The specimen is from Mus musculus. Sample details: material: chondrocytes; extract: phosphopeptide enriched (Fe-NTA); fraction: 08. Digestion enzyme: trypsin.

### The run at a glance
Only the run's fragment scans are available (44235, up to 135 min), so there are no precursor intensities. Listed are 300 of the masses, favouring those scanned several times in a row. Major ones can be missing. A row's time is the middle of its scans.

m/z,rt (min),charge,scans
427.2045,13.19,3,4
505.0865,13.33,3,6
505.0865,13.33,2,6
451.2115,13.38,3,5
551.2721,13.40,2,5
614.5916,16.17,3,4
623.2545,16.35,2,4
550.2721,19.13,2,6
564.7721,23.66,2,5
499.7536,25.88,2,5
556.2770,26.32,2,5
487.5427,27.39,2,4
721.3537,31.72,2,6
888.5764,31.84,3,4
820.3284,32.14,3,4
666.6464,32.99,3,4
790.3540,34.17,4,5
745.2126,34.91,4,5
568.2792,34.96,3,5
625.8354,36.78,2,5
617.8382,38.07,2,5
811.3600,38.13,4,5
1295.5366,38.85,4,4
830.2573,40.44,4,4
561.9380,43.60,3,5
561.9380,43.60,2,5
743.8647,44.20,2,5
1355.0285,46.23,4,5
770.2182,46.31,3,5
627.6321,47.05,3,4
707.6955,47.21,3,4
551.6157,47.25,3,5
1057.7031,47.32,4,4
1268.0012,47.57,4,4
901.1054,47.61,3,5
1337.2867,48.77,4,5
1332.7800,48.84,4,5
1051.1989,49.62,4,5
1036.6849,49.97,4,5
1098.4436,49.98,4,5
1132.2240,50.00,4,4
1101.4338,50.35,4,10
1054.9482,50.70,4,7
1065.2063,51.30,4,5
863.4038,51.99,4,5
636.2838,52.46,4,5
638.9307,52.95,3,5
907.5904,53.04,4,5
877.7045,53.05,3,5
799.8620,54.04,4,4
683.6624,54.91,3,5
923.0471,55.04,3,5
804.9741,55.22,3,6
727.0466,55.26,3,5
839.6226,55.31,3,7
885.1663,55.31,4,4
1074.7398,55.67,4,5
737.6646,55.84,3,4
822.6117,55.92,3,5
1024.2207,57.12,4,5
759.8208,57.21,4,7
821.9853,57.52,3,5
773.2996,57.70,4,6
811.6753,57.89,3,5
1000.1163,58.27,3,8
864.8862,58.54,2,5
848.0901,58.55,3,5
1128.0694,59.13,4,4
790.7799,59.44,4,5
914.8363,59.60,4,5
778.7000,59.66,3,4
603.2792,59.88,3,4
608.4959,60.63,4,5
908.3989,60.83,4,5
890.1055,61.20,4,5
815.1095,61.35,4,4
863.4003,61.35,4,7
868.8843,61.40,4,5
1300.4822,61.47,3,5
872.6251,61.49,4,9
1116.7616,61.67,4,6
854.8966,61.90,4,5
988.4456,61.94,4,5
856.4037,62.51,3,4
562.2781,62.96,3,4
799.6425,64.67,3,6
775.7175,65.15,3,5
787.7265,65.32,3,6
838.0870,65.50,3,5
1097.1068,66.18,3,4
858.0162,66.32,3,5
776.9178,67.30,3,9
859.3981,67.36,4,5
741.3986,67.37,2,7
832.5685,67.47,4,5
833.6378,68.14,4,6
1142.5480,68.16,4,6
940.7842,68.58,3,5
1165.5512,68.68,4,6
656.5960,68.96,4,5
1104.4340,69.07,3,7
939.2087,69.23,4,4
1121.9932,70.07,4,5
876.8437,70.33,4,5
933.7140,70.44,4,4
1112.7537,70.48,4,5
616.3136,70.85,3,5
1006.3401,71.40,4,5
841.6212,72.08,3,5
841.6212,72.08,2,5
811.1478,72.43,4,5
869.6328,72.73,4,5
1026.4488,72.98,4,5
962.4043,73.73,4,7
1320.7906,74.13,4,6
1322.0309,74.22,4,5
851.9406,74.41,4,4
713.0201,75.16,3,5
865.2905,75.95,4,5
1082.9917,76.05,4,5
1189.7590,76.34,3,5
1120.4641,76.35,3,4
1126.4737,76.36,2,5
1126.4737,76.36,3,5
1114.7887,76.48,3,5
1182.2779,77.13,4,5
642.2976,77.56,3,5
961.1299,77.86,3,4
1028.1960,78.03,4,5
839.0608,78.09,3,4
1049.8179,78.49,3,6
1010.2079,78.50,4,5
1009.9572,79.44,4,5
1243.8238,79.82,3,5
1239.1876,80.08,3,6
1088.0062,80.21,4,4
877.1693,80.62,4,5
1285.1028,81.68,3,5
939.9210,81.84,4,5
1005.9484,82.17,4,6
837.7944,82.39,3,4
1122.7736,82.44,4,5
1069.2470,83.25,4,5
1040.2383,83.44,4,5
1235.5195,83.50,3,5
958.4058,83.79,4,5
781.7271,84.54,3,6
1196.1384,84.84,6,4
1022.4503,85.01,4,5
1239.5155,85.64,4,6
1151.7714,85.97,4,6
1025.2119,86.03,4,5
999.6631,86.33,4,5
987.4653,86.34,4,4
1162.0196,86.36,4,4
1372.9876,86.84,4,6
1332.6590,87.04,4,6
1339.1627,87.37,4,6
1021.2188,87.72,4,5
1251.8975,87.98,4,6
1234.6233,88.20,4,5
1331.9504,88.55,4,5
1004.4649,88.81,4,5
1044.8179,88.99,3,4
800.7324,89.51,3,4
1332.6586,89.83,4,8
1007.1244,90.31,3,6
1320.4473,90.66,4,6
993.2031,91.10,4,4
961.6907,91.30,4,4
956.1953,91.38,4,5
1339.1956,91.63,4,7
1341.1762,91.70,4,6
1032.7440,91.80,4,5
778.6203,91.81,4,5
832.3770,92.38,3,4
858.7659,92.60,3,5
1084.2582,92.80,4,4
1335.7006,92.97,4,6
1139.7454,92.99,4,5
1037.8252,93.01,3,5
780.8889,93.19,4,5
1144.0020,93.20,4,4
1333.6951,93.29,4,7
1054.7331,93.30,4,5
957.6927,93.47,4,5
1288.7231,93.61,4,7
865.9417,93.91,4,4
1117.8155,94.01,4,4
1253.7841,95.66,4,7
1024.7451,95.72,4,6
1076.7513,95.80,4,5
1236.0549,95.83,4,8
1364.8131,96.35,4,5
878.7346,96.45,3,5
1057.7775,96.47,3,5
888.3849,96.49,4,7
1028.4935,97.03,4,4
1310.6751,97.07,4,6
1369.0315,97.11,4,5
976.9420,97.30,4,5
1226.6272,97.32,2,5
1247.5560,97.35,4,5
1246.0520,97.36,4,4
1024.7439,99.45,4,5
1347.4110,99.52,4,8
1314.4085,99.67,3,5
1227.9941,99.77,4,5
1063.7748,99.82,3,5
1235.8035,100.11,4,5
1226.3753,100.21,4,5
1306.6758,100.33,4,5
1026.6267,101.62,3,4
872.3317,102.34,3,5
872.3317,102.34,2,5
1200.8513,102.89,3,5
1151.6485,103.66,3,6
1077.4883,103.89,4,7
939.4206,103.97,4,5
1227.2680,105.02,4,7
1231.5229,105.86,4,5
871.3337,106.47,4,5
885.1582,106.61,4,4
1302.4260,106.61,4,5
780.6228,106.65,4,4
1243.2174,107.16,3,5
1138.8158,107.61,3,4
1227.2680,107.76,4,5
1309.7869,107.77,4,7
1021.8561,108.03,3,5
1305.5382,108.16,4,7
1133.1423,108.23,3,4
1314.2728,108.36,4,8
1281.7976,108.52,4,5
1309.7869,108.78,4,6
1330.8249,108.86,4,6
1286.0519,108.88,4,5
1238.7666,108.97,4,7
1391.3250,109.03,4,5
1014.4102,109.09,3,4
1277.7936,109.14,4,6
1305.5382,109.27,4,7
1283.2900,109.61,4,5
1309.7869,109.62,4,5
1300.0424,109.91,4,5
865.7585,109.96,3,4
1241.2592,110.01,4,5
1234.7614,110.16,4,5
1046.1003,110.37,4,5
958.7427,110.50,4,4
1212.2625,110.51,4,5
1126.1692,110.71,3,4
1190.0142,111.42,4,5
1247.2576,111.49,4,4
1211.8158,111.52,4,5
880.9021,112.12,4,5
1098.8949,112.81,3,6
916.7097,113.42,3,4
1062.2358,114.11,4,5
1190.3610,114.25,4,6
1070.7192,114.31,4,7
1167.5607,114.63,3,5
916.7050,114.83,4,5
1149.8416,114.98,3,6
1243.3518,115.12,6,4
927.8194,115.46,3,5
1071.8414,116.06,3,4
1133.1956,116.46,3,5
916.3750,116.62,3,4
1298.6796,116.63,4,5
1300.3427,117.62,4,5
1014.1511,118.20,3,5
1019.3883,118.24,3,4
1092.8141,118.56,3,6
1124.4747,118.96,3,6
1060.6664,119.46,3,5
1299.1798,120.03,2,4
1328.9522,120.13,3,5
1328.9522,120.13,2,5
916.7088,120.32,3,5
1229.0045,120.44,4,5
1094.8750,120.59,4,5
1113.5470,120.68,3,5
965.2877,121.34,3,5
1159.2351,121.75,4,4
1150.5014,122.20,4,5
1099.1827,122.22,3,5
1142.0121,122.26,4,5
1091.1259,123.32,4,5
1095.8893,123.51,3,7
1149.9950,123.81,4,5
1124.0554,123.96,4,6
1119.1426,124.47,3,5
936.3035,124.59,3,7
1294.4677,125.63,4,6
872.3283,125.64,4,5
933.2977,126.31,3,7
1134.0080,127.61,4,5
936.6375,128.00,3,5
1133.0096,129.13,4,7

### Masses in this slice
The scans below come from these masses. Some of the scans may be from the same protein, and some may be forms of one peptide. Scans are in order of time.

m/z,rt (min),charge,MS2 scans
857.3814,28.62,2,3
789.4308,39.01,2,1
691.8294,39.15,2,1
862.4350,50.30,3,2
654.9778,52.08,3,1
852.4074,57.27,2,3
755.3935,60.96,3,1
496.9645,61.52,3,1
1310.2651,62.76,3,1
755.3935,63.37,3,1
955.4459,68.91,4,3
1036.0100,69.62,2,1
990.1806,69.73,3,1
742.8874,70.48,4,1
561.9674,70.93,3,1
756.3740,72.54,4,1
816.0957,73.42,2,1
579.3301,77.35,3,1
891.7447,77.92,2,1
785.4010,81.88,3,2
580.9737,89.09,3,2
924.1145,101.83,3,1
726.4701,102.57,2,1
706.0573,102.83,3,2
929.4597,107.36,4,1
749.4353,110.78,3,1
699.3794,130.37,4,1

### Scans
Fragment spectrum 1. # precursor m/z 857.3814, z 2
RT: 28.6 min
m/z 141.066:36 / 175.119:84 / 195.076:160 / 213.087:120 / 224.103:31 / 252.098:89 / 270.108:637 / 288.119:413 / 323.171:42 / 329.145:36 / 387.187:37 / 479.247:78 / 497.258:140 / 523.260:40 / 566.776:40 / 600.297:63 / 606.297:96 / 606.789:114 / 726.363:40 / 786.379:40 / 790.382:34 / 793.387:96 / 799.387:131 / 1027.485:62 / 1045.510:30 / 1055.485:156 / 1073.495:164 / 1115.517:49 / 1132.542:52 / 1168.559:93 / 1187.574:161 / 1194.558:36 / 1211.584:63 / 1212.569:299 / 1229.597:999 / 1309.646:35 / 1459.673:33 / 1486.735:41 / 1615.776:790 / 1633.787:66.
Labelled peaks: y1 at 175.12, b2-18 at 213.09, b3-18 at 270.11, b3 at 288.12, int. PSGS at 329.15, b4 at 387.19, y11-98^2 at 523.26, y12-98^2 at 566.78, b12-18 at 1027.49, y11-98 at 1045.51, y12-98 at 1132.54, y13-98 at 1229.60, y16-98 at 1486.74
Call: [Acetyl]-STGVPSGSSAATGS[Phospho]NRR
Reliability: 45%
Other possibilities: [Acetyl]-STGVPSGSSAAT[Phospho]GSNRR 20%; [Acetyl]-STGVPSGS[Phospho]SAATGSNRR 10%; [Acetyl]-STGVPSGSS[Phospho]AATGSNRR 10%

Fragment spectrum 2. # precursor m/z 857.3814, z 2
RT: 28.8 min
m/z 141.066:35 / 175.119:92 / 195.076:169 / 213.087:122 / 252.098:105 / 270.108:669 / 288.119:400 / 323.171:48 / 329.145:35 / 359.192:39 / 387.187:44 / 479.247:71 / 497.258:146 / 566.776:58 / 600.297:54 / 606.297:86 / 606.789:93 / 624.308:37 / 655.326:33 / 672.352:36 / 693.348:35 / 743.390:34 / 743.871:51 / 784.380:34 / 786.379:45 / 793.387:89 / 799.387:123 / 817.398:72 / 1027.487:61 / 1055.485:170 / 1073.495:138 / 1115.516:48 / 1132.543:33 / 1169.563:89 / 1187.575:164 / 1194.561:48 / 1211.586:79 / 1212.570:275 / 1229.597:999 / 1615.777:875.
Labelled peaks: y1 at 175.12, b2-18 at 213.09, b3-18 at 270.11, b3 at 288.12, int. PSGS at 329.15, a4 at 359.19, b4 at 387.19, y12-98^2 at 566.78, y6-98 at 672.35, y15-98^2 at 693.35, y7-98 at 743.39, y16-98^2 at 743.87, b12-18 at 1027.49, y12-98 at 1132.54, y13-98 at 1229.60
Call: [Acetyl]-STGVPSGSSAATGS[Phospho]NRR
Reliability: 65%
Other possibilities: [Acetyl]-STGVPSGSSAAT[Phospho]GSNRR 25%

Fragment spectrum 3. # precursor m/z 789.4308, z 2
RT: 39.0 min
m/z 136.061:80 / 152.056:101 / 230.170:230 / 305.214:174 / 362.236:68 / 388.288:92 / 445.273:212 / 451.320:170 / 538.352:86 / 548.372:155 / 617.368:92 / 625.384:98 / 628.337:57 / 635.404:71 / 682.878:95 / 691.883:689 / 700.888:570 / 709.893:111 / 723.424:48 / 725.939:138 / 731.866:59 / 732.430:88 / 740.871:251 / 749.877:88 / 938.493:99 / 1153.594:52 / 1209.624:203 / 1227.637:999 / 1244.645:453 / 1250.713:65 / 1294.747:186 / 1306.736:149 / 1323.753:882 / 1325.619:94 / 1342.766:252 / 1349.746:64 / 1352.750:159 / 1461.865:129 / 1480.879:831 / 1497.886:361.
Labelled peaks: cleaved tag at 305.21, y1 at 451.32, y2 at 548.37, b3-98 at 617.37, y3 at 635.40
Call: [TMTpro]-RS[Phospho]SVESPK[TMTpro]
Reliability: 45%
Other possibilities: [TMTpro]-RSS[Phospho]VESPK[TMTpro] 45%

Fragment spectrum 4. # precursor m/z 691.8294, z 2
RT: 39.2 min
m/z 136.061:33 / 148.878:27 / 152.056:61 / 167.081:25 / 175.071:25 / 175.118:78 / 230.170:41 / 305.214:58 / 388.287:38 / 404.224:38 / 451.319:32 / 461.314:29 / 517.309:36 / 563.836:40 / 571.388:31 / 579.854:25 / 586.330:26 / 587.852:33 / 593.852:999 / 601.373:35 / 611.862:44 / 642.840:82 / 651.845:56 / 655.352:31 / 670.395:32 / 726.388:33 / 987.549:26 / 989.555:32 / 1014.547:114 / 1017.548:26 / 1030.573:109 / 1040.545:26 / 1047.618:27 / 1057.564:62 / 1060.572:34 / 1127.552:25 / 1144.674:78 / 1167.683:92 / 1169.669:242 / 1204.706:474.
Labelled peaks: y1 at 175.12, cleaved tag at 305.21, y4 at 404.22, b1 at 461.31, y5 at 517.31, y6-98 at 586.33, b3-98 at 601.37, precursor-98^2 at 642.84
Call: [TMTpro]-RAS[Phospho]S[Phospho]IAASR
Reliability: 90%

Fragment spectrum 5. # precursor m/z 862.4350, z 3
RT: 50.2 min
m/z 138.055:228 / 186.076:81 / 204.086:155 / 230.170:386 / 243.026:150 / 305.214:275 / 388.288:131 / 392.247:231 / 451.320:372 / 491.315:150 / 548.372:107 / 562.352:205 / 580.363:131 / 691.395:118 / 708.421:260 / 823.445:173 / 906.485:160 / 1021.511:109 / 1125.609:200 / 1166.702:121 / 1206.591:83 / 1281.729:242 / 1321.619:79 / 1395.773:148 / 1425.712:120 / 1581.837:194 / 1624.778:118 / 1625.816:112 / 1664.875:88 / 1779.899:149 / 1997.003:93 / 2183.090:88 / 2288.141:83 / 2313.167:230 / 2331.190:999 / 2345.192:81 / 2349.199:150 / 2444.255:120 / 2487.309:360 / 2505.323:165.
Labelled peaks: cleaved tag at 305.21, b1 at 392.25, y1 at 451.32, b2 at 491.32, b3 at 562.35, y2 at 580.36, y3-17 at 691.40, y3 at 708.42, y4 at 823.45, y5-98 at 906.49, y6-98 at 1021.51, b6 at 1166.70, y8-98 at 1206.59, b7 at 1281.73, y9-98 at 1321.62, b8 at 1395.77, b10 at 1581.84, b11-98 at 1664.88, b12-98 at 1779.90, y13-98 at 1997.00
Call: [TMTpro]-SVAGK[TMTpro]DDNADT[Phospho]DQEK[TMTpro]
Reliability: 99%

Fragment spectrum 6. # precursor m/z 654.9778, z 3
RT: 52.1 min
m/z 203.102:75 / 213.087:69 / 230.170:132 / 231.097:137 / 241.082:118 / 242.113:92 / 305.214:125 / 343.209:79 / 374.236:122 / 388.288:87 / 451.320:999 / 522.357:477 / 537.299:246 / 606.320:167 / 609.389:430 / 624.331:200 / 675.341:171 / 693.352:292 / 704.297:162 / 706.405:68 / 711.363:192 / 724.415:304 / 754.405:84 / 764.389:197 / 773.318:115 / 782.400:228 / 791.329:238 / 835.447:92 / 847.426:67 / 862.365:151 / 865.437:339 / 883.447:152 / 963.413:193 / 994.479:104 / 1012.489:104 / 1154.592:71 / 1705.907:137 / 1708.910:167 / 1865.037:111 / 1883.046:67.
Labelled peaks: int. TE-28 at 203.10, int. TE-18 at 213.09, int. TE at 231.10, cleaved tag at 305.21, y1 at 451.32, y2 at 522.36, b2-98 at 537.30, y3 at 609.39, b3-98 at 624.33, b3-18 at 704.30, y4-18 at 706.41, b4-98 at 711.36, y4 at 724.42, b5-98 at 782.40, b4-18 at 791.33, y5-18 at 835.45, b5-18 at 862.37, b6-98 at 883.45, b6-18 at 963.41, b7-98 at 1012.49, y8 at 1154.59
Call: [TMTpro]-S[Phospho]YSSATEEDSAK[TMTpro]
Reliability: 98%

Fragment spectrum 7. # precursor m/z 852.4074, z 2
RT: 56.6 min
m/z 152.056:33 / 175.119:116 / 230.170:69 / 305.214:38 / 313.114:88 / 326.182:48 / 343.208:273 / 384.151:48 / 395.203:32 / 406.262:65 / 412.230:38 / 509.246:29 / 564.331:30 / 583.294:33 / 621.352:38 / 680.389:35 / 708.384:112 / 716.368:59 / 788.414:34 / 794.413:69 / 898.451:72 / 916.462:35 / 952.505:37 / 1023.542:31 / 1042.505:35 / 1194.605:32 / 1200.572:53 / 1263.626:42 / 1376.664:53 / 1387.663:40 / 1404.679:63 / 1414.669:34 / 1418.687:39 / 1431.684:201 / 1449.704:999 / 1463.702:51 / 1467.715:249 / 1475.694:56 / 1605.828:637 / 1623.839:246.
Labelled peaks: y1 at 175.12, cleaved tag at 305.21, y3-17 at 326.18, y3 at 343.21, b1 at 406.26, y4-98 at 412.23, b3 at 564.33, y6-98 at 583.29, b4 at 621.35, a5 at 680.39, b5 at 708.38, y9-98 at 898.45, b7 at 952.51, b8 at 1023.54, y11-98 at 1042.51, b10 at 1194.61, y13-98 at 1200.57, b11-98 at 1263.63
Call: [TMTpro]-TGTGSPFAGNS[Phospho]PAR
Reliability: 99%

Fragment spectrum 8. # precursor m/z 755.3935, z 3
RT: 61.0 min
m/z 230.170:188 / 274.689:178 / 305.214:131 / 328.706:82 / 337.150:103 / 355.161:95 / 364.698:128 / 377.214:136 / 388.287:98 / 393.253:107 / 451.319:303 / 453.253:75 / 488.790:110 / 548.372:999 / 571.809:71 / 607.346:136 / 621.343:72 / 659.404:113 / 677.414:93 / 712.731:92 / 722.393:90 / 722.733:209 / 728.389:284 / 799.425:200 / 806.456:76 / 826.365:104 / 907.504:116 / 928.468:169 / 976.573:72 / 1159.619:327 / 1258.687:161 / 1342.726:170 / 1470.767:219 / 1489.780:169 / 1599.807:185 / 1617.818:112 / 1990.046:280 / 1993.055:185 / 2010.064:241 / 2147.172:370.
Labelled peaks: y2^2 at 274.69, cleaved tag at 305.21, y1 at 451.32, b5^2 at 453.25, y2 at 548.37, y3-18 at 659.40, y3 at 677.41, precursor-98^3 at 722.73, y4 at 806.46, y5 at 907.50, b11-98 at 1489.78
Call: [TMTpro]-EREVSVSS[Phospho]VTEEPK[TMTpro]
Reliability: 45%
Other possibilities: [TMTpro]-EREVSVS[Phospho]SVTEEPK[TMTpro] 45%

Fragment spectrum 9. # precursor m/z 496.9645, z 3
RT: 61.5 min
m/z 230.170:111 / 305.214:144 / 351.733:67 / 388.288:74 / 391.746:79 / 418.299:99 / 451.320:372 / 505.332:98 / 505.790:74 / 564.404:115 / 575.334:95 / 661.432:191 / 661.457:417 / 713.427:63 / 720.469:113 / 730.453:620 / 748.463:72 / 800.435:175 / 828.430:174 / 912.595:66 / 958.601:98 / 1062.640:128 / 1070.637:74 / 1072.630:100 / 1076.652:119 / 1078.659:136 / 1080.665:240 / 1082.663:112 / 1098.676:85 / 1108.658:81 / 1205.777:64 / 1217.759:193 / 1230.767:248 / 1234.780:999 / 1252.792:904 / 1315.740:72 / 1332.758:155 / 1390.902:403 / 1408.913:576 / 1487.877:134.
Labelled peaks: cleaved tag at 305.21, b1 at 418.30, y1 at 451.32, b2 at 505.33, y2 at 564.40, b3 at 661.43, y3 at 661.46, b4-98 at 730.45, a4 at 800.44, b4 at 828.43
Call: [TMTpro]-LSRS[Phospho]PLK[TMTpro]
Reliability: 95%
Other possibilities: [TMTpro]-ISRS[Phospho]PLK[TMTpro] 5%

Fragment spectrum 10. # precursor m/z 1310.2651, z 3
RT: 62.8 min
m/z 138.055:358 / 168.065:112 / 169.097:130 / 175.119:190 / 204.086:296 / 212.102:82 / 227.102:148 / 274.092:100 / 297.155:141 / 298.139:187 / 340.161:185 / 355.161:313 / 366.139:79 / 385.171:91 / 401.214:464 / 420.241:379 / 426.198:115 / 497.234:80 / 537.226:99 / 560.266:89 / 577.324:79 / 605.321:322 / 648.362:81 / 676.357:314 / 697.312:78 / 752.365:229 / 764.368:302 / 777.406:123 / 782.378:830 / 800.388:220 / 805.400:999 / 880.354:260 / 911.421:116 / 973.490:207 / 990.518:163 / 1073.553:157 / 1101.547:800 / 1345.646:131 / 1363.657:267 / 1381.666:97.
Labelled peaks: int. PA at 169.10, y1 at 175.12, int. PN at 212.10, int. EP at 227.10, int. PAQ at 297.16, int. AEP at 298.14, int. QPN at 340.16, int. QPE at 355.16, int. PAES at 385.17, y3 at 401.21, b1 at 420.24, int. QAEP at 426.20, int. PEQAA at 497.23, a3 at 577.32, b3 at 605.32, a4 at 648.36, b4 at 676.36, a5 at 777.41, y8-98 at 782.38, b5 at 805.40, y8 at 880.35, y9-98 at 911.42, b7 at 973.49, a8 at 1073.55, b8 at 1101.55, y13-98 at 1363.66
Call: [TMTpro]-DGQAEPAQPEQAAEAPAESSAQPNQLEPGASS[Phospho]PER
Reliability: 80%
Other possibilities: [TMTpro]-DGQAEPAQPEQAAEAPAESSAQPNQLEPGAS[Phospho]SPER 10%

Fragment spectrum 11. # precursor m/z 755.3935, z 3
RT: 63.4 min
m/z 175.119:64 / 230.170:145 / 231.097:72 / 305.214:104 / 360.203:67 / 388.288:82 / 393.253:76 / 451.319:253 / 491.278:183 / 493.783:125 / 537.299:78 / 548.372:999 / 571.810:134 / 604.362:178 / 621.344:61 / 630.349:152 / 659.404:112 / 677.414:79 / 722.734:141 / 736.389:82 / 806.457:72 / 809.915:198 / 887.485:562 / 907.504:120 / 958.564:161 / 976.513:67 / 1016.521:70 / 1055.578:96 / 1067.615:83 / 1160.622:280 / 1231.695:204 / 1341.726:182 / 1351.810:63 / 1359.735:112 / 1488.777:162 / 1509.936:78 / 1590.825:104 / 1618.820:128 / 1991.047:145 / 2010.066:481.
Labelled peaks: int. TE at 231.10, cleaved tag at 305.21, b3^2 at 360.20, y1 at 451.32, b6-98^2 at 493.78, b7-98^2 at 537.30, y2 at 548.37, b9-98^2 at 630.35, y3-18 at 659.40, y3 at 677.41, precursor-98^3 at 722.73, y4 at 806.46, b12-98^2 at 809.92, b5-98 at 887.49, y5 at 907.50, b8-98 at 1160.62, b12-98 at 1618.82
Call: [TMTpro]-EREVS[Phospho]VSSVTEEPK[TMTpro]
Reliability: 90%
Other possibilities: [TMTpro]-EREVSVS[Phospho]SVTEEPK[TMTpro] 5%

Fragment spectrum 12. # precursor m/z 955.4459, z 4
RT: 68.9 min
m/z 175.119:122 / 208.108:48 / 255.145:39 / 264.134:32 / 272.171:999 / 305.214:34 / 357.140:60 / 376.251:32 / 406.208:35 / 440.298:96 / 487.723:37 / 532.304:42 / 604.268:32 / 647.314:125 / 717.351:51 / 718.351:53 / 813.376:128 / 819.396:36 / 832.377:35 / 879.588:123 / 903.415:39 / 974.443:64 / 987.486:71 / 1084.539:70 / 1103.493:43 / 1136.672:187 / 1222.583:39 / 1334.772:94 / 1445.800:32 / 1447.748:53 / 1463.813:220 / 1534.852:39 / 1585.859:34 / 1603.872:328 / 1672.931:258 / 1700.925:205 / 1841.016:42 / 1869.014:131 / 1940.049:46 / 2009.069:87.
Labelled peaks: y1 at 175.12, y2-17 at 255.15, y2 at 272.17, cleaved tag at 305.21, int. PSGD at 357.14, b1 at 376.25, b3^2 at 440.30, y5 at 647.31, y6 at 718.35, y7 at 819.40, b3 at 879.59, y9 at 987.49, y10 at 1084.54, b5 at 1136.67, b7 at 1334.77, b8-18 at 1445.80, b8 at 1463.81, b9 at 1534.85, b10-98 at 1603.87, b11-98 at 1700.93, b13-98 at 1869.01, b14-98 at 1940.05
Call: [TMTpro]-AAK[TMTpro]PC[Carbamidomethyl]PTEAS[Phospho]PPAAS[Phospho]PSGDSSPPATAPYDPR
Reliability: 40%
Other possibilities: [TMTpro]-AAK[TMTpro]PC[Carbamidomethyl]PTEAS[Phospho]PPAASPSGDSS[Phospho]PPATAPYDPR 35%; [TMTpro]-AAK[TMTpro]PC[Carbamidomethyl]PTEAS[Phospho]PPAASPSGDS[Phospho]SPPATAPYDPR 10%; [TMTpro]-AAK[TMTpro]PC[Carbamidomethyl]PTEAS[Phospho]PPAASPS[Phospho]GDSSPPATAPYDPR 10%

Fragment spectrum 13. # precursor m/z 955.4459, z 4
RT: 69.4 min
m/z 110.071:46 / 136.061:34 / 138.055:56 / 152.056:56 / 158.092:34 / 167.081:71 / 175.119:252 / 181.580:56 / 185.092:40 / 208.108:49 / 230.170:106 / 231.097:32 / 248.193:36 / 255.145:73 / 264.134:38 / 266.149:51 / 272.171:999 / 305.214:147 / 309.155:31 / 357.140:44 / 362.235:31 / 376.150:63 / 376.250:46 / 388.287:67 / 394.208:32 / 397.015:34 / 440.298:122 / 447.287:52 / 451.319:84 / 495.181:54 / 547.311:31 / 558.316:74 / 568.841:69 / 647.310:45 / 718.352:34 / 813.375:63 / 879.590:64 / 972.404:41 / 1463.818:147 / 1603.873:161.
Labelled peaks: y1-17 at 158.09, int. SP-18 at 167.08, y1 at 175.12, int. SP at 185.09, int. TE at 231.10, y2-17 at 255.15, int. PPA at 266.15, y2 at 272.17, cleaved tag at 305.21, int. PSGD at 357.14, int. PYD at 376.15, b1 at 376.25, b3^2 at 440.30, b2 at 447.29, b5^2 at 568.84, y5 at 647.31, y6 at 718.35, b3 at 879.59, b8 at 1463.82, b10-98 at 1603.87
Call: [TMTpro]-AAK[TMTpro]PC[Carbamidomethyl]PTEAS[Phospho]PPAASPSGDSS[Phospho]PPATAPYDPR
Reliability: 25%
Other possibilities: [TMTpro]-AAK[TMTpro]PC[Carbamidomethyl]PTEAS[Phospho]PPAAS[Phospho]PSGDSSPPATAPYDPR 20%; [TMTpro]-AAK[TMTpro]PC[Carbamidomethyl]PTEASPPAAS[Phospho]PSGDSS[Phospho]PPATAPYDPR 10%; [TMTpro]-AAK[TMTpro]PC[Carbamidomethyl]PTEAS[Phospho]PPAASPSGDS[Phospho]SPPATAPYDPR 5%

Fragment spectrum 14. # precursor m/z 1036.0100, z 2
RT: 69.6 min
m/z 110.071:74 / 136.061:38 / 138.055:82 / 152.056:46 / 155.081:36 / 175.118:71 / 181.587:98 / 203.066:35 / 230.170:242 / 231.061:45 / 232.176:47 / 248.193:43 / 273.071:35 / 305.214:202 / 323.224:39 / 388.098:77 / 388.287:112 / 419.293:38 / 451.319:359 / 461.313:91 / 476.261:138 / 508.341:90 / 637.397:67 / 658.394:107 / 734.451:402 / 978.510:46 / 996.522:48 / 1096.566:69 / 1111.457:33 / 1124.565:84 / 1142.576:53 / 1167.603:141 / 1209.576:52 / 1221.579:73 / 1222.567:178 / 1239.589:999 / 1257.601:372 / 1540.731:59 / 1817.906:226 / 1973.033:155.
Labelled peaks: cleaved tag at 305.21, y1 at 451.32, b1 at 461.31, y2 at 637.40, b3-98 at 658.39, y3 at 734.45, y5 at 978.51, b7-98 at 1124.57, b8-98 at 1239.59
Call: [TMTpro]-RQS[Phospho]SSYEDPWK[TMTpro]
Reliability: 50%
Other possibilities: [TMTpro]-RQSS[Phospho]SYEDPWK[TMTpro] 25%; [TMTpro]-RQSSS[Phospho]YEDPWK[TMTpro] 20%

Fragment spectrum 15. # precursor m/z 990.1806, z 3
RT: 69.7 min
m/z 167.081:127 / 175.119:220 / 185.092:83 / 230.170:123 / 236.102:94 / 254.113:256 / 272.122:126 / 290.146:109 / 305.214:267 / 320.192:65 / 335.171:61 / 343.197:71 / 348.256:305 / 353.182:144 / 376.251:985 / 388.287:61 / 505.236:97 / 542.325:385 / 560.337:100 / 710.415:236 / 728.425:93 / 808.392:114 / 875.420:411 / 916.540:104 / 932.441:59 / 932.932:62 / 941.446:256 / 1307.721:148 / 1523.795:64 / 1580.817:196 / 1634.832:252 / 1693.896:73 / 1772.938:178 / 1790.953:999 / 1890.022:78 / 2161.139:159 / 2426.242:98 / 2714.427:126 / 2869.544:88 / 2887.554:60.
Labelled peaks: int. PS-18 at 167.08, y1 at 175.12, int. PS at 185.09, int. PSS-18 at 254.11, int. PSS at 272.12, y2 at 290.15, cleaved tag at 305.21, a1 at 348.26, int. PAPS at 353.18, b1 at 376.25, y4 at 505.24, b3-98 at 542.33, b5-98 at 710.42, b5 at 808.39, y8 at 875.42, int. PLGSEK[TMTpro] at 916.54, y9 at 1307.72, y11 at 1523.80, y12 at 1580.82, y13 at 1693.90, y14-18 at 1772.94, y14 at 1790.95, y15 at 1890.02, y18 at 2161.14
Call: [TMTpro]-APS[Phospho]PAPSSVPLGSEK[TMTpro]PSSVSQDR
Reliability: 98%

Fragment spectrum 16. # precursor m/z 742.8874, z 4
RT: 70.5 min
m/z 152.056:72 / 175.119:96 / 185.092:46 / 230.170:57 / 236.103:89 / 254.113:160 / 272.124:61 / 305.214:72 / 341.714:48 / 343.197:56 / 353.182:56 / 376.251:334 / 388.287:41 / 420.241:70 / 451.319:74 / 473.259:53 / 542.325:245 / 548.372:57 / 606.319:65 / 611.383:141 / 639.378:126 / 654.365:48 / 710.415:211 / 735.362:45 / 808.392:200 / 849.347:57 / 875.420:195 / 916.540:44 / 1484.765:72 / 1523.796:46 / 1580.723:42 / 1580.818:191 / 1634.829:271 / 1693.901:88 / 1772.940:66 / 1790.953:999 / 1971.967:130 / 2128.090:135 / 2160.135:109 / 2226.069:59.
The same neutral mass as scan 15, in a different charge state. Recurring here: that scan's b1, b5, y1, y8, y11, y12, y13 and y14.
Labelled peaks: y1 at 175.12, int. PS at 185.09, int. PSS-18 at 254.11, int. PSS at 272.12, cleaved tag at 305.21, int. PAPS at 353.18, b1 at 376.25, b3-98 at 542.33, b4-98 at 639.38, y9^2 at 654.37, b5-98 at 710.42, b5 at 808.39, y8 at 875.42, int. PLGSEK[TMTpro] at 916.54, precursor^2 at 1484.77, y11 at 1523.80, y12 at 1580.82, y13 at 1693.90, y14-18 at 1772.94, y14 at 1790.95
Call: [TMTpro]-APS[Phospho]PAPSSVPLGSEK[TMTpro]PSSVSQDR
Reliability: 99%

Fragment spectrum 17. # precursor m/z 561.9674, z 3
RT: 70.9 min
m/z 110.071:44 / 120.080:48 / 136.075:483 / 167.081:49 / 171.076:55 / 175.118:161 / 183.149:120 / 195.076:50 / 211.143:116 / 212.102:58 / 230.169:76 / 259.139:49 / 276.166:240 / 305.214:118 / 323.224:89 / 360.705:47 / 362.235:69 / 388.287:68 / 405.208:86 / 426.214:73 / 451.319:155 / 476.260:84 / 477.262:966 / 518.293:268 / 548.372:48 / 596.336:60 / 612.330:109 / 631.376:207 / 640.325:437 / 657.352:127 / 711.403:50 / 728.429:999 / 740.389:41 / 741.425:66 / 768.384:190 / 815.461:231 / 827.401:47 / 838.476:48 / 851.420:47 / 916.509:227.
Labelled peaks: imm. Y at 136.08, y1 at 175.12, int. PL-28 at 183.15, int. PL at 211.14, y2-17 at 259.14, y2 at 276.17, cleaved tag at 305.21, b1 at 362.24, y3 at 405.21, b2 at 477.26, y4 at 518.29, a3 at 612.33, y5 at 631.38, b3 at 640.33, y6-17 at 711.40, y6 at 728.43, a4 at 740.39, b4 at 768.38, y7 at 815.46, b5-18 at 851.42, y8 at 916.51
Call: [TMTpro]-GDYQTSPLLETR
Reliability: 99%

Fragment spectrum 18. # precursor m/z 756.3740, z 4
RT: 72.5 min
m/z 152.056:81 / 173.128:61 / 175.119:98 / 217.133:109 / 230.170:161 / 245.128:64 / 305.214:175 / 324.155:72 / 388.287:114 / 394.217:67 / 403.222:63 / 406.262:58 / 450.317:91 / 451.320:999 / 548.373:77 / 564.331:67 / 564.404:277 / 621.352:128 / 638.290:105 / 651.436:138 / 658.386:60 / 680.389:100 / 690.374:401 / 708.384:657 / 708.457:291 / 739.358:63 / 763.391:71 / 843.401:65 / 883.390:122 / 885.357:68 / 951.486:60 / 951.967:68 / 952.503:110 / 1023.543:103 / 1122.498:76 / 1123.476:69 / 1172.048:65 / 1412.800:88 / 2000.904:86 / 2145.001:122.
Compared with scan 7, the neutral mass is about 1318.67 Da heavier. The peaks in common include scan 7's b1, b3, b4, b5, b7 and b8.
Labelled peaks: int. PF-28 at 217.13, int. PF at 245.13, cleaved tag at 305.21, b1 at 406.26, y1 at 451.32, b3 at 564.33, y2 at 564.40, b4 at 621.35, y3 at 651.44, a5 at 680.39, b5-18 at 690.37, b5 at 708.38, y4 at 708.46, b14^2 at 843.40, y16-98^2 at 951.49, b17-98^2 at 951.97, b7 at 952.50, b8 at 1023.54, b19^2 at 1122.50, b17 at 2000.90
Call: [TMTpro]-TGTGSPFAGNS[Phospho]PAREGEQDAGSLK[TMTpro]
Reliability: 99%

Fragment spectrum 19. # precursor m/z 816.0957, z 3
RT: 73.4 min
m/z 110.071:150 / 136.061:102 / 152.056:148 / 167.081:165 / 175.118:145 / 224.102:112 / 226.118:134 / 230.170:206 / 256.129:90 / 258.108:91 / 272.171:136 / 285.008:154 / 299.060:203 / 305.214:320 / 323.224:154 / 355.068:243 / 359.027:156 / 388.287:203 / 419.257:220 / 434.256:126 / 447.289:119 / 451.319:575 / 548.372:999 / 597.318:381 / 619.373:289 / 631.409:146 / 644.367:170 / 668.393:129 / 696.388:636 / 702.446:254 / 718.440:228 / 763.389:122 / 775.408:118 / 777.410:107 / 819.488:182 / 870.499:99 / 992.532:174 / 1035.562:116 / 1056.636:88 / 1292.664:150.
Labelled peaks: int. PSA at 256.13, cleaved tag at 305.21, y1 at 451.32, y2 at 548.37, b3 at 619.37, y3-98 at 631.41, y4-98 at 702.45, b4 at 718.44, b5 at 819.49, b7 at 1035.56, y8-98 at 1056.64, b9 at 1292.66
Call: [TMTpro]-SLNVTSEQEPSAVAT[Phospho]PK[TMTpro]
Reliability: 95%

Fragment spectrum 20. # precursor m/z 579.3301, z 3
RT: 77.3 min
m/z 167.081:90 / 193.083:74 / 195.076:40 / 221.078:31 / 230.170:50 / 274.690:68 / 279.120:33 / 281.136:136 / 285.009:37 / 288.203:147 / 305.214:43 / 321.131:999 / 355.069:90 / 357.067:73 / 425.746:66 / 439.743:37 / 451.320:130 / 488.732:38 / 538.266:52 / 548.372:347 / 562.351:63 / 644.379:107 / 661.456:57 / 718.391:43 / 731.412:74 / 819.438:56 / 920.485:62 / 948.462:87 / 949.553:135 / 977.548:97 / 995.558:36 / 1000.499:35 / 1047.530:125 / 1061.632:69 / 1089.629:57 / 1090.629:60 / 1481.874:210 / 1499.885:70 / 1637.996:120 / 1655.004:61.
Labelled peaks: y2^2 at 274.69, cleaved tag at 305.21, b5-98^2 at 439.74, y1 at 451.32, b5^2 at 488.73, b6^2 at 538.27, y2 at 548.37, b3-98 at 644.38, y3 at 661.46, b4-98 at 731.41, b6-98 at 977.55, b7-98 at 1090.63
Call: [TMTpro]-RNS[Phospho]SFVLPK[TMTpro]
Reliability: 55%
Other possibilities: [TMTpro]-RNSS[Phospho]FVLPK[TMTpro] 45%

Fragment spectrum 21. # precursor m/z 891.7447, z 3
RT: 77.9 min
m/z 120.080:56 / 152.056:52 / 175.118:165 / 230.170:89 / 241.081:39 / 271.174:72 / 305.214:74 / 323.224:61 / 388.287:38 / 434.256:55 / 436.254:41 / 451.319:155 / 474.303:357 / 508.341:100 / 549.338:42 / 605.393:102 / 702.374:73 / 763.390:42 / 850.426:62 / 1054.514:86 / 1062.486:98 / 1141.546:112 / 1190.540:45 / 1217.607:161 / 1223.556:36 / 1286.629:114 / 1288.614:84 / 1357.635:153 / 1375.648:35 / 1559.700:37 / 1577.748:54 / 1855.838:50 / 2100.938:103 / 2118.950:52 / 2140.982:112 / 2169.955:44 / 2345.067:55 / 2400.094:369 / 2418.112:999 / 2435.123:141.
Labelled peaks: imm. F at 120.08, y1 at 175.12, y2-17 at 271.17, cleaved tag at 305.21, b1 at 434.26, y4 at 474.30, b3-17 at 702.37, y7 at 763.39, y8 at 850.43, y10 at 1054.51, y11 at 1141.55, b8 at 1217.61, b9-98 at 1286.63, y12 at 1288.61, y13-98 at 1357.64, y15-98 at 1559.70, b12-98 at 1577.75, y18-98 at 1855.84, b17-98 at 2100.94, y20-98 at 2140.98
Call: [TMTpro]-EERPAQSDS[Phospho]FSGFSSSDSVLR picked at isotope +1
Reliability: 95%

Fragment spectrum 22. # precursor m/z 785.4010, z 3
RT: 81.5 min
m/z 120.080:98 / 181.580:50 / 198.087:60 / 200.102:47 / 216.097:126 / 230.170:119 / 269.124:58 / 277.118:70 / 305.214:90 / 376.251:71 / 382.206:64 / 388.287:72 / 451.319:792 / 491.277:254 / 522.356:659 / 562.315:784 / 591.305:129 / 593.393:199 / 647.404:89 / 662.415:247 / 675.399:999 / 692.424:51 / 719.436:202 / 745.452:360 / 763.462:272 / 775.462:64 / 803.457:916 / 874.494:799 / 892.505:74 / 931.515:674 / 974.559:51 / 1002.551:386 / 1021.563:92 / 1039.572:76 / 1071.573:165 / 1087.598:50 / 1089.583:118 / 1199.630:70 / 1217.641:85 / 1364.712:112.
Labelled peaks: imm. F at 120.08, int. SQ-18 at 198.09, int. QA at 200.10, int. SQ at 216.10, int. FE at 277.12, cleaved tag at 305.21, b1 at 376.25, y1 at 451.32, b2 at 491.28, y2 at 522.36, b3 at 562.32, y3 at 593.39, a4 at 647.40, y4-98 at 662.42, b4 at 675.40, y5-98 at 763.46, a5 at 775.46, b5 at 803.46, b6 at 874.49, y6-98 at 892.51, b7 at 931.52, a8 at 974.56, b8 at 1002.55, y7-98 at 1039.57, b9-18 at 1071.57, b9 at 1089.58, b10-18 at 1199.63, b10 at 1217.64, b11 at 1364.71
Call: [TMTpro]-ADALQAGASQFETS[Phospho]AAK[TMTpro]
Reliability: 95%

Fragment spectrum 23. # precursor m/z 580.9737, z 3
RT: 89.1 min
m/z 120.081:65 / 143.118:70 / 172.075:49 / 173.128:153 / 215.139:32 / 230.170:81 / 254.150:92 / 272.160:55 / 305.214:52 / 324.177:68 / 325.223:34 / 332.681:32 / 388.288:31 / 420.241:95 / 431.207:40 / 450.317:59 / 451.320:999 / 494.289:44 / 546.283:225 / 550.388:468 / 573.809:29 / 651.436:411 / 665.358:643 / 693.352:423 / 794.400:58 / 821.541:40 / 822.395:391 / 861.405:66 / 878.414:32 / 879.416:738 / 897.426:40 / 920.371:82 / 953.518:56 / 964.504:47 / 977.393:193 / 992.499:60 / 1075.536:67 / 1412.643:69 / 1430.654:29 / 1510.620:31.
Labelled peaks: imm. F at 120.08, int. LT at 215.14, int. GLT-18 at 254.15, int. GLT at 272.16, cleaved tag at 305.21, b1 at 420.24, y1 at 451.32, b3-98 at 546.28, y2 at 550.39, y3 at 651.44, b4-98 at 693.35, y5 at 821.54, b5-98 at 822.40, b6-98 at 879.42, b5 at 920.37, b6 at 977.39, b7-98 at 992.50
Call: [TMTpro]-DGS[Phospho]FEGLTVK[TMTpro]
Reliability: 99%

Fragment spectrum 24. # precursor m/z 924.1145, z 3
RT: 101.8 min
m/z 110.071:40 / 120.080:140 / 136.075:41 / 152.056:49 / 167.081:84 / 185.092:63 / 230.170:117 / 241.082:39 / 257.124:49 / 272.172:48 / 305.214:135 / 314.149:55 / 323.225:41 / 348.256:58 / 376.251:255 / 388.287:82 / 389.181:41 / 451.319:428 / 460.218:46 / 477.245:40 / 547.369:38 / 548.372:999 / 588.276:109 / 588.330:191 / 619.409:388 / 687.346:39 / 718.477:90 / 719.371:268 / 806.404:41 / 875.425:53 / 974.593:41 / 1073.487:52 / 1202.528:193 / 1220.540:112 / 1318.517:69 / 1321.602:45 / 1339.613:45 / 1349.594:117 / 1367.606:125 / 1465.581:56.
Labelled peaks: imm. F at 120.08, int. PS-18 at 167.08, int. PS at 185.09, int. GAQ at 257.12, cleaved tag at 305.21, a1 at 348.26, b1 at 376.25, int. PSFG at 389.18, y1 at 451.32, int. PSFGA at 460.22, y2 at 548.37, int. PSFGAQ at 588.28, b3 at 588.33, y3 at 619.41, y4 at 718.48, b4 at 719.37, b5 at 806.40, b6-98 at 875.43, y7 at 974.59, b9-98 at 1220.54, b9 at 1318.52, b10-98 at 1367.61, b10 at 1465.58
Call: [TMTpro]-APDMSS[Phospho]SEEFPSFGAQVAPK[TMTpro]
Reliability: 65%
Other possibilities: [TMTpro]-APDMSSS[Phospho]EEFPSFGAQVAPK[TMTpro] 30%

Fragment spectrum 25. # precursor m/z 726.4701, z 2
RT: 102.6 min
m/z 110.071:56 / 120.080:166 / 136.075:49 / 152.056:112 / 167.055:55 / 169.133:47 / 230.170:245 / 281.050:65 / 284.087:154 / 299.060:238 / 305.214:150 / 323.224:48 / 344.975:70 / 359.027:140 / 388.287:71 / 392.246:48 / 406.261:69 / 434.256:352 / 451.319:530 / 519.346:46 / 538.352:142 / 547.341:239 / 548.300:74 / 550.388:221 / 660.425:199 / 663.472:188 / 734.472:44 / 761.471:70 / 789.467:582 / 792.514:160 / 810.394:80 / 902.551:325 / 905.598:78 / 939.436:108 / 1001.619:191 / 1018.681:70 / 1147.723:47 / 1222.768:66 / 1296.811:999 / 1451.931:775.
Labelled peaks: cleaved tag at 305.21, a1 at 406.26, b1 at 434.26, y1 at 451.32, a2 at 519.35, b2 at 547.34, y2 at 550.39, b3 at 660.43, y3 at 663.47, a4 at 761.47, b4 at 789.47, y4 at 792.51, b5 at 902.55, y5 at 905.60, b6 at 1001.62, y6 at 1018.68, precursor at 1451.93
Call: [TMTpro]-ELLEIVK[TMTpro]
Reliability: 99%

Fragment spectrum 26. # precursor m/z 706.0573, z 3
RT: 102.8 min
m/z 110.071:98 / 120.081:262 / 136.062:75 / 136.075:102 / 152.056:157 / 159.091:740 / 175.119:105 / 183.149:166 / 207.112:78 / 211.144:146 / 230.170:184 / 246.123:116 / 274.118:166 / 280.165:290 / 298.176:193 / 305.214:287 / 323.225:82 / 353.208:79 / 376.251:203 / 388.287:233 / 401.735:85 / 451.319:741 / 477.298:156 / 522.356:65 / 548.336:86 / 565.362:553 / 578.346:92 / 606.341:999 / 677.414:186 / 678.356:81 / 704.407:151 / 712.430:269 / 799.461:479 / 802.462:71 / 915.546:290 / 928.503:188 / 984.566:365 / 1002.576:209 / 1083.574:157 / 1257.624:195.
Labelled peaks: imm. F at 120.08, imm. W at 159.09, int. PL-28 at 183.15, int. PL at 211.14, int. SW-28 at 246.12, int. SW at 274.12, int. PLS-18 at 280.17, int. PLS at 298.18, cleaved tag at 305.21, b1 at 376.25, y1 at 451.32, b2 at 477.30, y2-17 at 548.34, y2 at 565.36, a3 at 578.35, b3 at 606.34, y3 at 712.43, y4 at 799.46, b5 at 802.46, b6 at 915.55, y5 at 928.50, b7-18 at 984.57, b7 at 1002.58
Call: [TMTpro]-ATEVPLSWESFNK[TMTpro]
Reliability: 99%

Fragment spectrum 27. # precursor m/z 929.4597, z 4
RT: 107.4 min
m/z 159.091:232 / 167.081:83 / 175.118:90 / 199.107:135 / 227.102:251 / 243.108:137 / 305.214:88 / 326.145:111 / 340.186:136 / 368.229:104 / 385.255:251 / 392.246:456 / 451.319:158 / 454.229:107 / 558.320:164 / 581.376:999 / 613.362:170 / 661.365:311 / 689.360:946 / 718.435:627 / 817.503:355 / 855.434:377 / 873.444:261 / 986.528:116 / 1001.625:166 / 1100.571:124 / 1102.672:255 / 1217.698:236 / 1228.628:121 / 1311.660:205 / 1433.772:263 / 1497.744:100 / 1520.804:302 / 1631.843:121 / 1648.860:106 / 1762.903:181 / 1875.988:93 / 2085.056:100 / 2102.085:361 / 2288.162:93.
Labelled peaks: imm. W at 159.09, y1 at 175.12, int. PE-28 at 199.11, int. PE at 227.10, int. NQ at 243.11, cleaved tag at 305.21, int. PEL at 340.19, y10^3 at 368.23, y3 at 385.26, b1 at 392.25, int. PELN at 454.23, b3-98 at 558.32, y5 at 581.38, b4-98 at 689.36, y6 at 718.44, y7 at 817.50, b6-98 at 873.44, b7-98 at 986.53, y9 at 1001.63, b8-98 at 1100.57, y10 at 1102.67, y11 at 1217.70, b9-98 at 1228.63, y13 at 1433.77, y14 at 1520.80, y15-17 at 1631.84, y15 at 1648.86, y16 at 1762.90, y17 at 1875.99, y19-17 at 2085.06, y19 at 2102.09, y20 at 2288.16
Call: [TMTpro]-SPS[Phospho]MPSLNQTWPELNQSSEDTAIVHPVPIR
Reliability: 90%
Other possibilities: [TMTpro]-SPSMPS[Phospho]LNQTWPELNQSSEDTAIVHPVPIR 5%

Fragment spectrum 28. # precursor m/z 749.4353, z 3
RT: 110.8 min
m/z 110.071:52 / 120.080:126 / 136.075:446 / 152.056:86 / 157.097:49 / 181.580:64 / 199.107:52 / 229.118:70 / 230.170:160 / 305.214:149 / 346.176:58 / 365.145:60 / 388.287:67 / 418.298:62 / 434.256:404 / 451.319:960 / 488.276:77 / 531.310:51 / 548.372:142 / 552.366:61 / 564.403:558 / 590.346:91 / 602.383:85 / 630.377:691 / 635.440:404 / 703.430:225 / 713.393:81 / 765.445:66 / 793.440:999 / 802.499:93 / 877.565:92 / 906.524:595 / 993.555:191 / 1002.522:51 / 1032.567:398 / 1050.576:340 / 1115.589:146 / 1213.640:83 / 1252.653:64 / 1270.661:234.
Labelled peaks: imm. Y at 136.08, int. GV at 157.10, int. VE at 229.12, cleaved tag at 305.21, int. SGYG at 365.15, b1 at 434.26, y1 at 451.32, b2 at 531.31, y2 at 564.40, y8-17^2 at 590.35, a3 at 602.38, b3 at 630.38, y3 at 635.44, a4 at 765.45, b4 at 793.44, y5 at 877.57, b5 at 906.52, b6 at 993.56, b7-18 at 1032.57, b7 at 1050.58, b8 at 1213.64, b9-18 at 1252.65, b9 at 1270.66
Call: [TMTpro]-EPVYLSGYGVELAIK[TMTpro]
Reliability: 99%

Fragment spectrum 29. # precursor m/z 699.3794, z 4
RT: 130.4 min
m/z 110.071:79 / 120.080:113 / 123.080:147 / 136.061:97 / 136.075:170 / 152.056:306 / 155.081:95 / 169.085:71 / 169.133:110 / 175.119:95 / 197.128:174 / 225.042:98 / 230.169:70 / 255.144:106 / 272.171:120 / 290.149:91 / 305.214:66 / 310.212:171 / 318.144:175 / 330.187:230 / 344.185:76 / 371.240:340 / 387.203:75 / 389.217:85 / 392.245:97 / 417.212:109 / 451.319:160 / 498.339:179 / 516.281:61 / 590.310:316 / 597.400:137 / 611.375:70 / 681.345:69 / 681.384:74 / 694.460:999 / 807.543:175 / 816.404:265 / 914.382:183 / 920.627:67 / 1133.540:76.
Labelled peaks: imm. Y at 136.08, int. PG at 155.08, int. PV-28 at 169.13, y1 at 175.12, int. PV at 197.13, y2-17 at 255.14, y2 at 272.17, cleaved tag at 305.21, int. LPV at 310.21, int. PGY at 318.14, b1 at 392.25, int. PGYV at 417.21, y4 at 498.34, int. PGYVV at 516.28, b3-98 at 590.31, y6 at 694.46, y7 at 807.54, b5-98 at 816.40, b5 at 914.38, y8 at 920.63, b8-98 at 1133.54
Call: [TMTpro]-SES[Phospho]PEPGYVVTSSGLLLPVLLPR
Reliability: 98%

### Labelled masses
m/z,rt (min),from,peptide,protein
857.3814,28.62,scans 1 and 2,[Acetyl]-STGVPSGSSAATGS[Phospho]NRR (site uncertain),Vamp3
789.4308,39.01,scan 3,[TMTpro]-RS[Phospho]SVESPK[TMTpro] (site uncertain),Hivep3
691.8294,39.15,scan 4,[TMTpro]-RAS[Phospho]S[Phospho]IAASR,Ttc7a
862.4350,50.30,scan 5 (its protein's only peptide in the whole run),[TMTpro]-SVAGK[TMTpro]DDNADT[Phospho]DQEK[TMTpro],Kif21a (rests on one peptide)
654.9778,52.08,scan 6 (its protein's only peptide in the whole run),[TMTpro]-S[Phospho]YSSATEEDSAK[TMTpro],Srek1ip1 (rests on one peptide)
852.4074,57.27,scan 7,[TMTpro]-TGTGSPFAGNS[Phospho]PAR,Zc3h4
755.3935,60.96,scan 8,[TMTpro]-EREVSVSS[Phospho]VTEEPK[TMTpro] (site uncertain),Ahctf1
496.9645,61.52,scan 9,[TMTpro]-LSRS[Phospho]PLK[TMTpro],Epb41l3
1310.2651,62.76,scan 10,[TMTpro]-DGQAEPAQPEQAAEAPAESSAQPNQLEPGASS[Phospho]PER (site uncertain),Zbtb20
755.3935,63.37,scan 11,[TMTpro]-EREVS[Phospho]VSSVTEEPK[TMTpro] (site uncertain),Ahctf1
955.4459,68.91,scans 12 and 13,[TMTpro]-AAK[TMTpro]PC[Carbamidomethyl]PTEAS[Phospho]PPAAS[Phospho]PSGDSSPPATAPYDPR (site uncertain),Zc3h4
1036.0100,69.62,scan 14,[TMTpro]-RQS[Phospho]SSYEDPWK[TMTpro] (site uncertain),Reps1
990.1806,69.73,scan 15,[TMTpro]-APS[Phospho]PAPSSVPLGSEK[TMTpro]PSSVSQDR,Ankrd17
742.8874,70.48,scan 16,[TMTpro]-APS[Phospho]PAPSSVPLGSEK[TMTpro]PSSVSQDR,Ankrd17
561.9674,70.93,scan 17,[TMTpro]-GDYQTSPLLETR,Scin
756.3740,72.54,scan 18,[TMTpro]-TGTGSPFAGNS[Phospho]PAREGEQDAGSLK[TMTpro],Zc3h4
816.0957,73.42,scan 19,[TMTpro]-SLNVTSEQEPSAVAT[Phospho]PK[TMTpro],Ahctf1
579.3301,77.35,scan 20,[TMTpro]-RNS[Phospho]SFVLPK[TMTpro] (site uncertain),Rin2
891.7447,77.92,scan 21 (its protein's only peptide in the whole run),[TMTpro]-EERPAQSDS[Phospho]FSGFSSSDSVLR picked at isotope +1,Rftn2 (rests on one peptide)
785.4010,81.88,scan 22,[TMTpro]-ADALQAGASQFETS[Phospho]AAK[TMTpro],Vamp3 (or a close relative)
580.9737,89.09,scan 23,[TMTpro]-DGS[Phospho]FEGLTVK[TMTpro],Ttc7a
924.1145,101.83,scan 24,[TMTpro]-APDMSS[Phospho]SEEFPSFGAQVAPK[TMTpro] (site uncertain),Hdlbp
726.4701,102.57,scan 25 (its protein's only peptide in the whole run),[TMTpro]-ELLEIVK[TMTpro],Mat2a (rests on one peptide)
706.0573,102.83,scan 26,[TMTpro]-ATEVPLSWESFNK[TMTpro],Scin
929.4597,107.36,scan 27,[TMTpro]-SPS[Phospho]MPSLNQTWPELNQSSEDTAIVHPVPIR (site uncertain),a variant or close relative of Reps1
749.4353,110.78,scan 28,[TMTpro]-EPVYLSGYGVELAIK[TMTpro],Uggt1
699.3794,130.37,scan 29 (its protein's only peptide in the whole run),[TMTpro]-SES[Phospho]PEPGYVVTSSGLLLPVLLPR,Als2 (rests on one peptide)

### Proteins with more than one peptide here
- Scans 1, 2 and 22: 2 peptides of Vesicle-associated membrane protein 3 (Vamp3, P63024). These scans cover residues 2-18 and 54-70 of its 103 residues. 1 of the peptides could also come from a close relative.
- Scans 4 and 23: 2 peptides of Tetratricopeptide repeat protein 7A (Ttc7a, Q8BGB2). These scans cover residues 646-655 and 676-684 of its 858 residues.
- Scans 7, 12 and 18: 3 peptides of Zinc finger CCCH domain-containing protein 4 (Zc3h4, Q6ZPZ3). These scans cover residues 1095-1125 and 1266-1289 of its 1304 residues. Scan 13 may belong here too.
- Scans 8, 11 and 19: 2 peptides of Protein ELYS (Ahctf1, Q8CJF7). These scans cover residues 1744-1760 and 1924-1937 of its 2243 residues.
- Scans 14 and 27: 2 peptides of RalBP1-associated Eps domain-containing protein 1 (Reps1, O54916) or of its close relatives.
- Scans 17 and 26: 2 peptides of Scinderin (Scin, Q60604). These scans cover residues 150-162 and 597-608 of its 715 residues.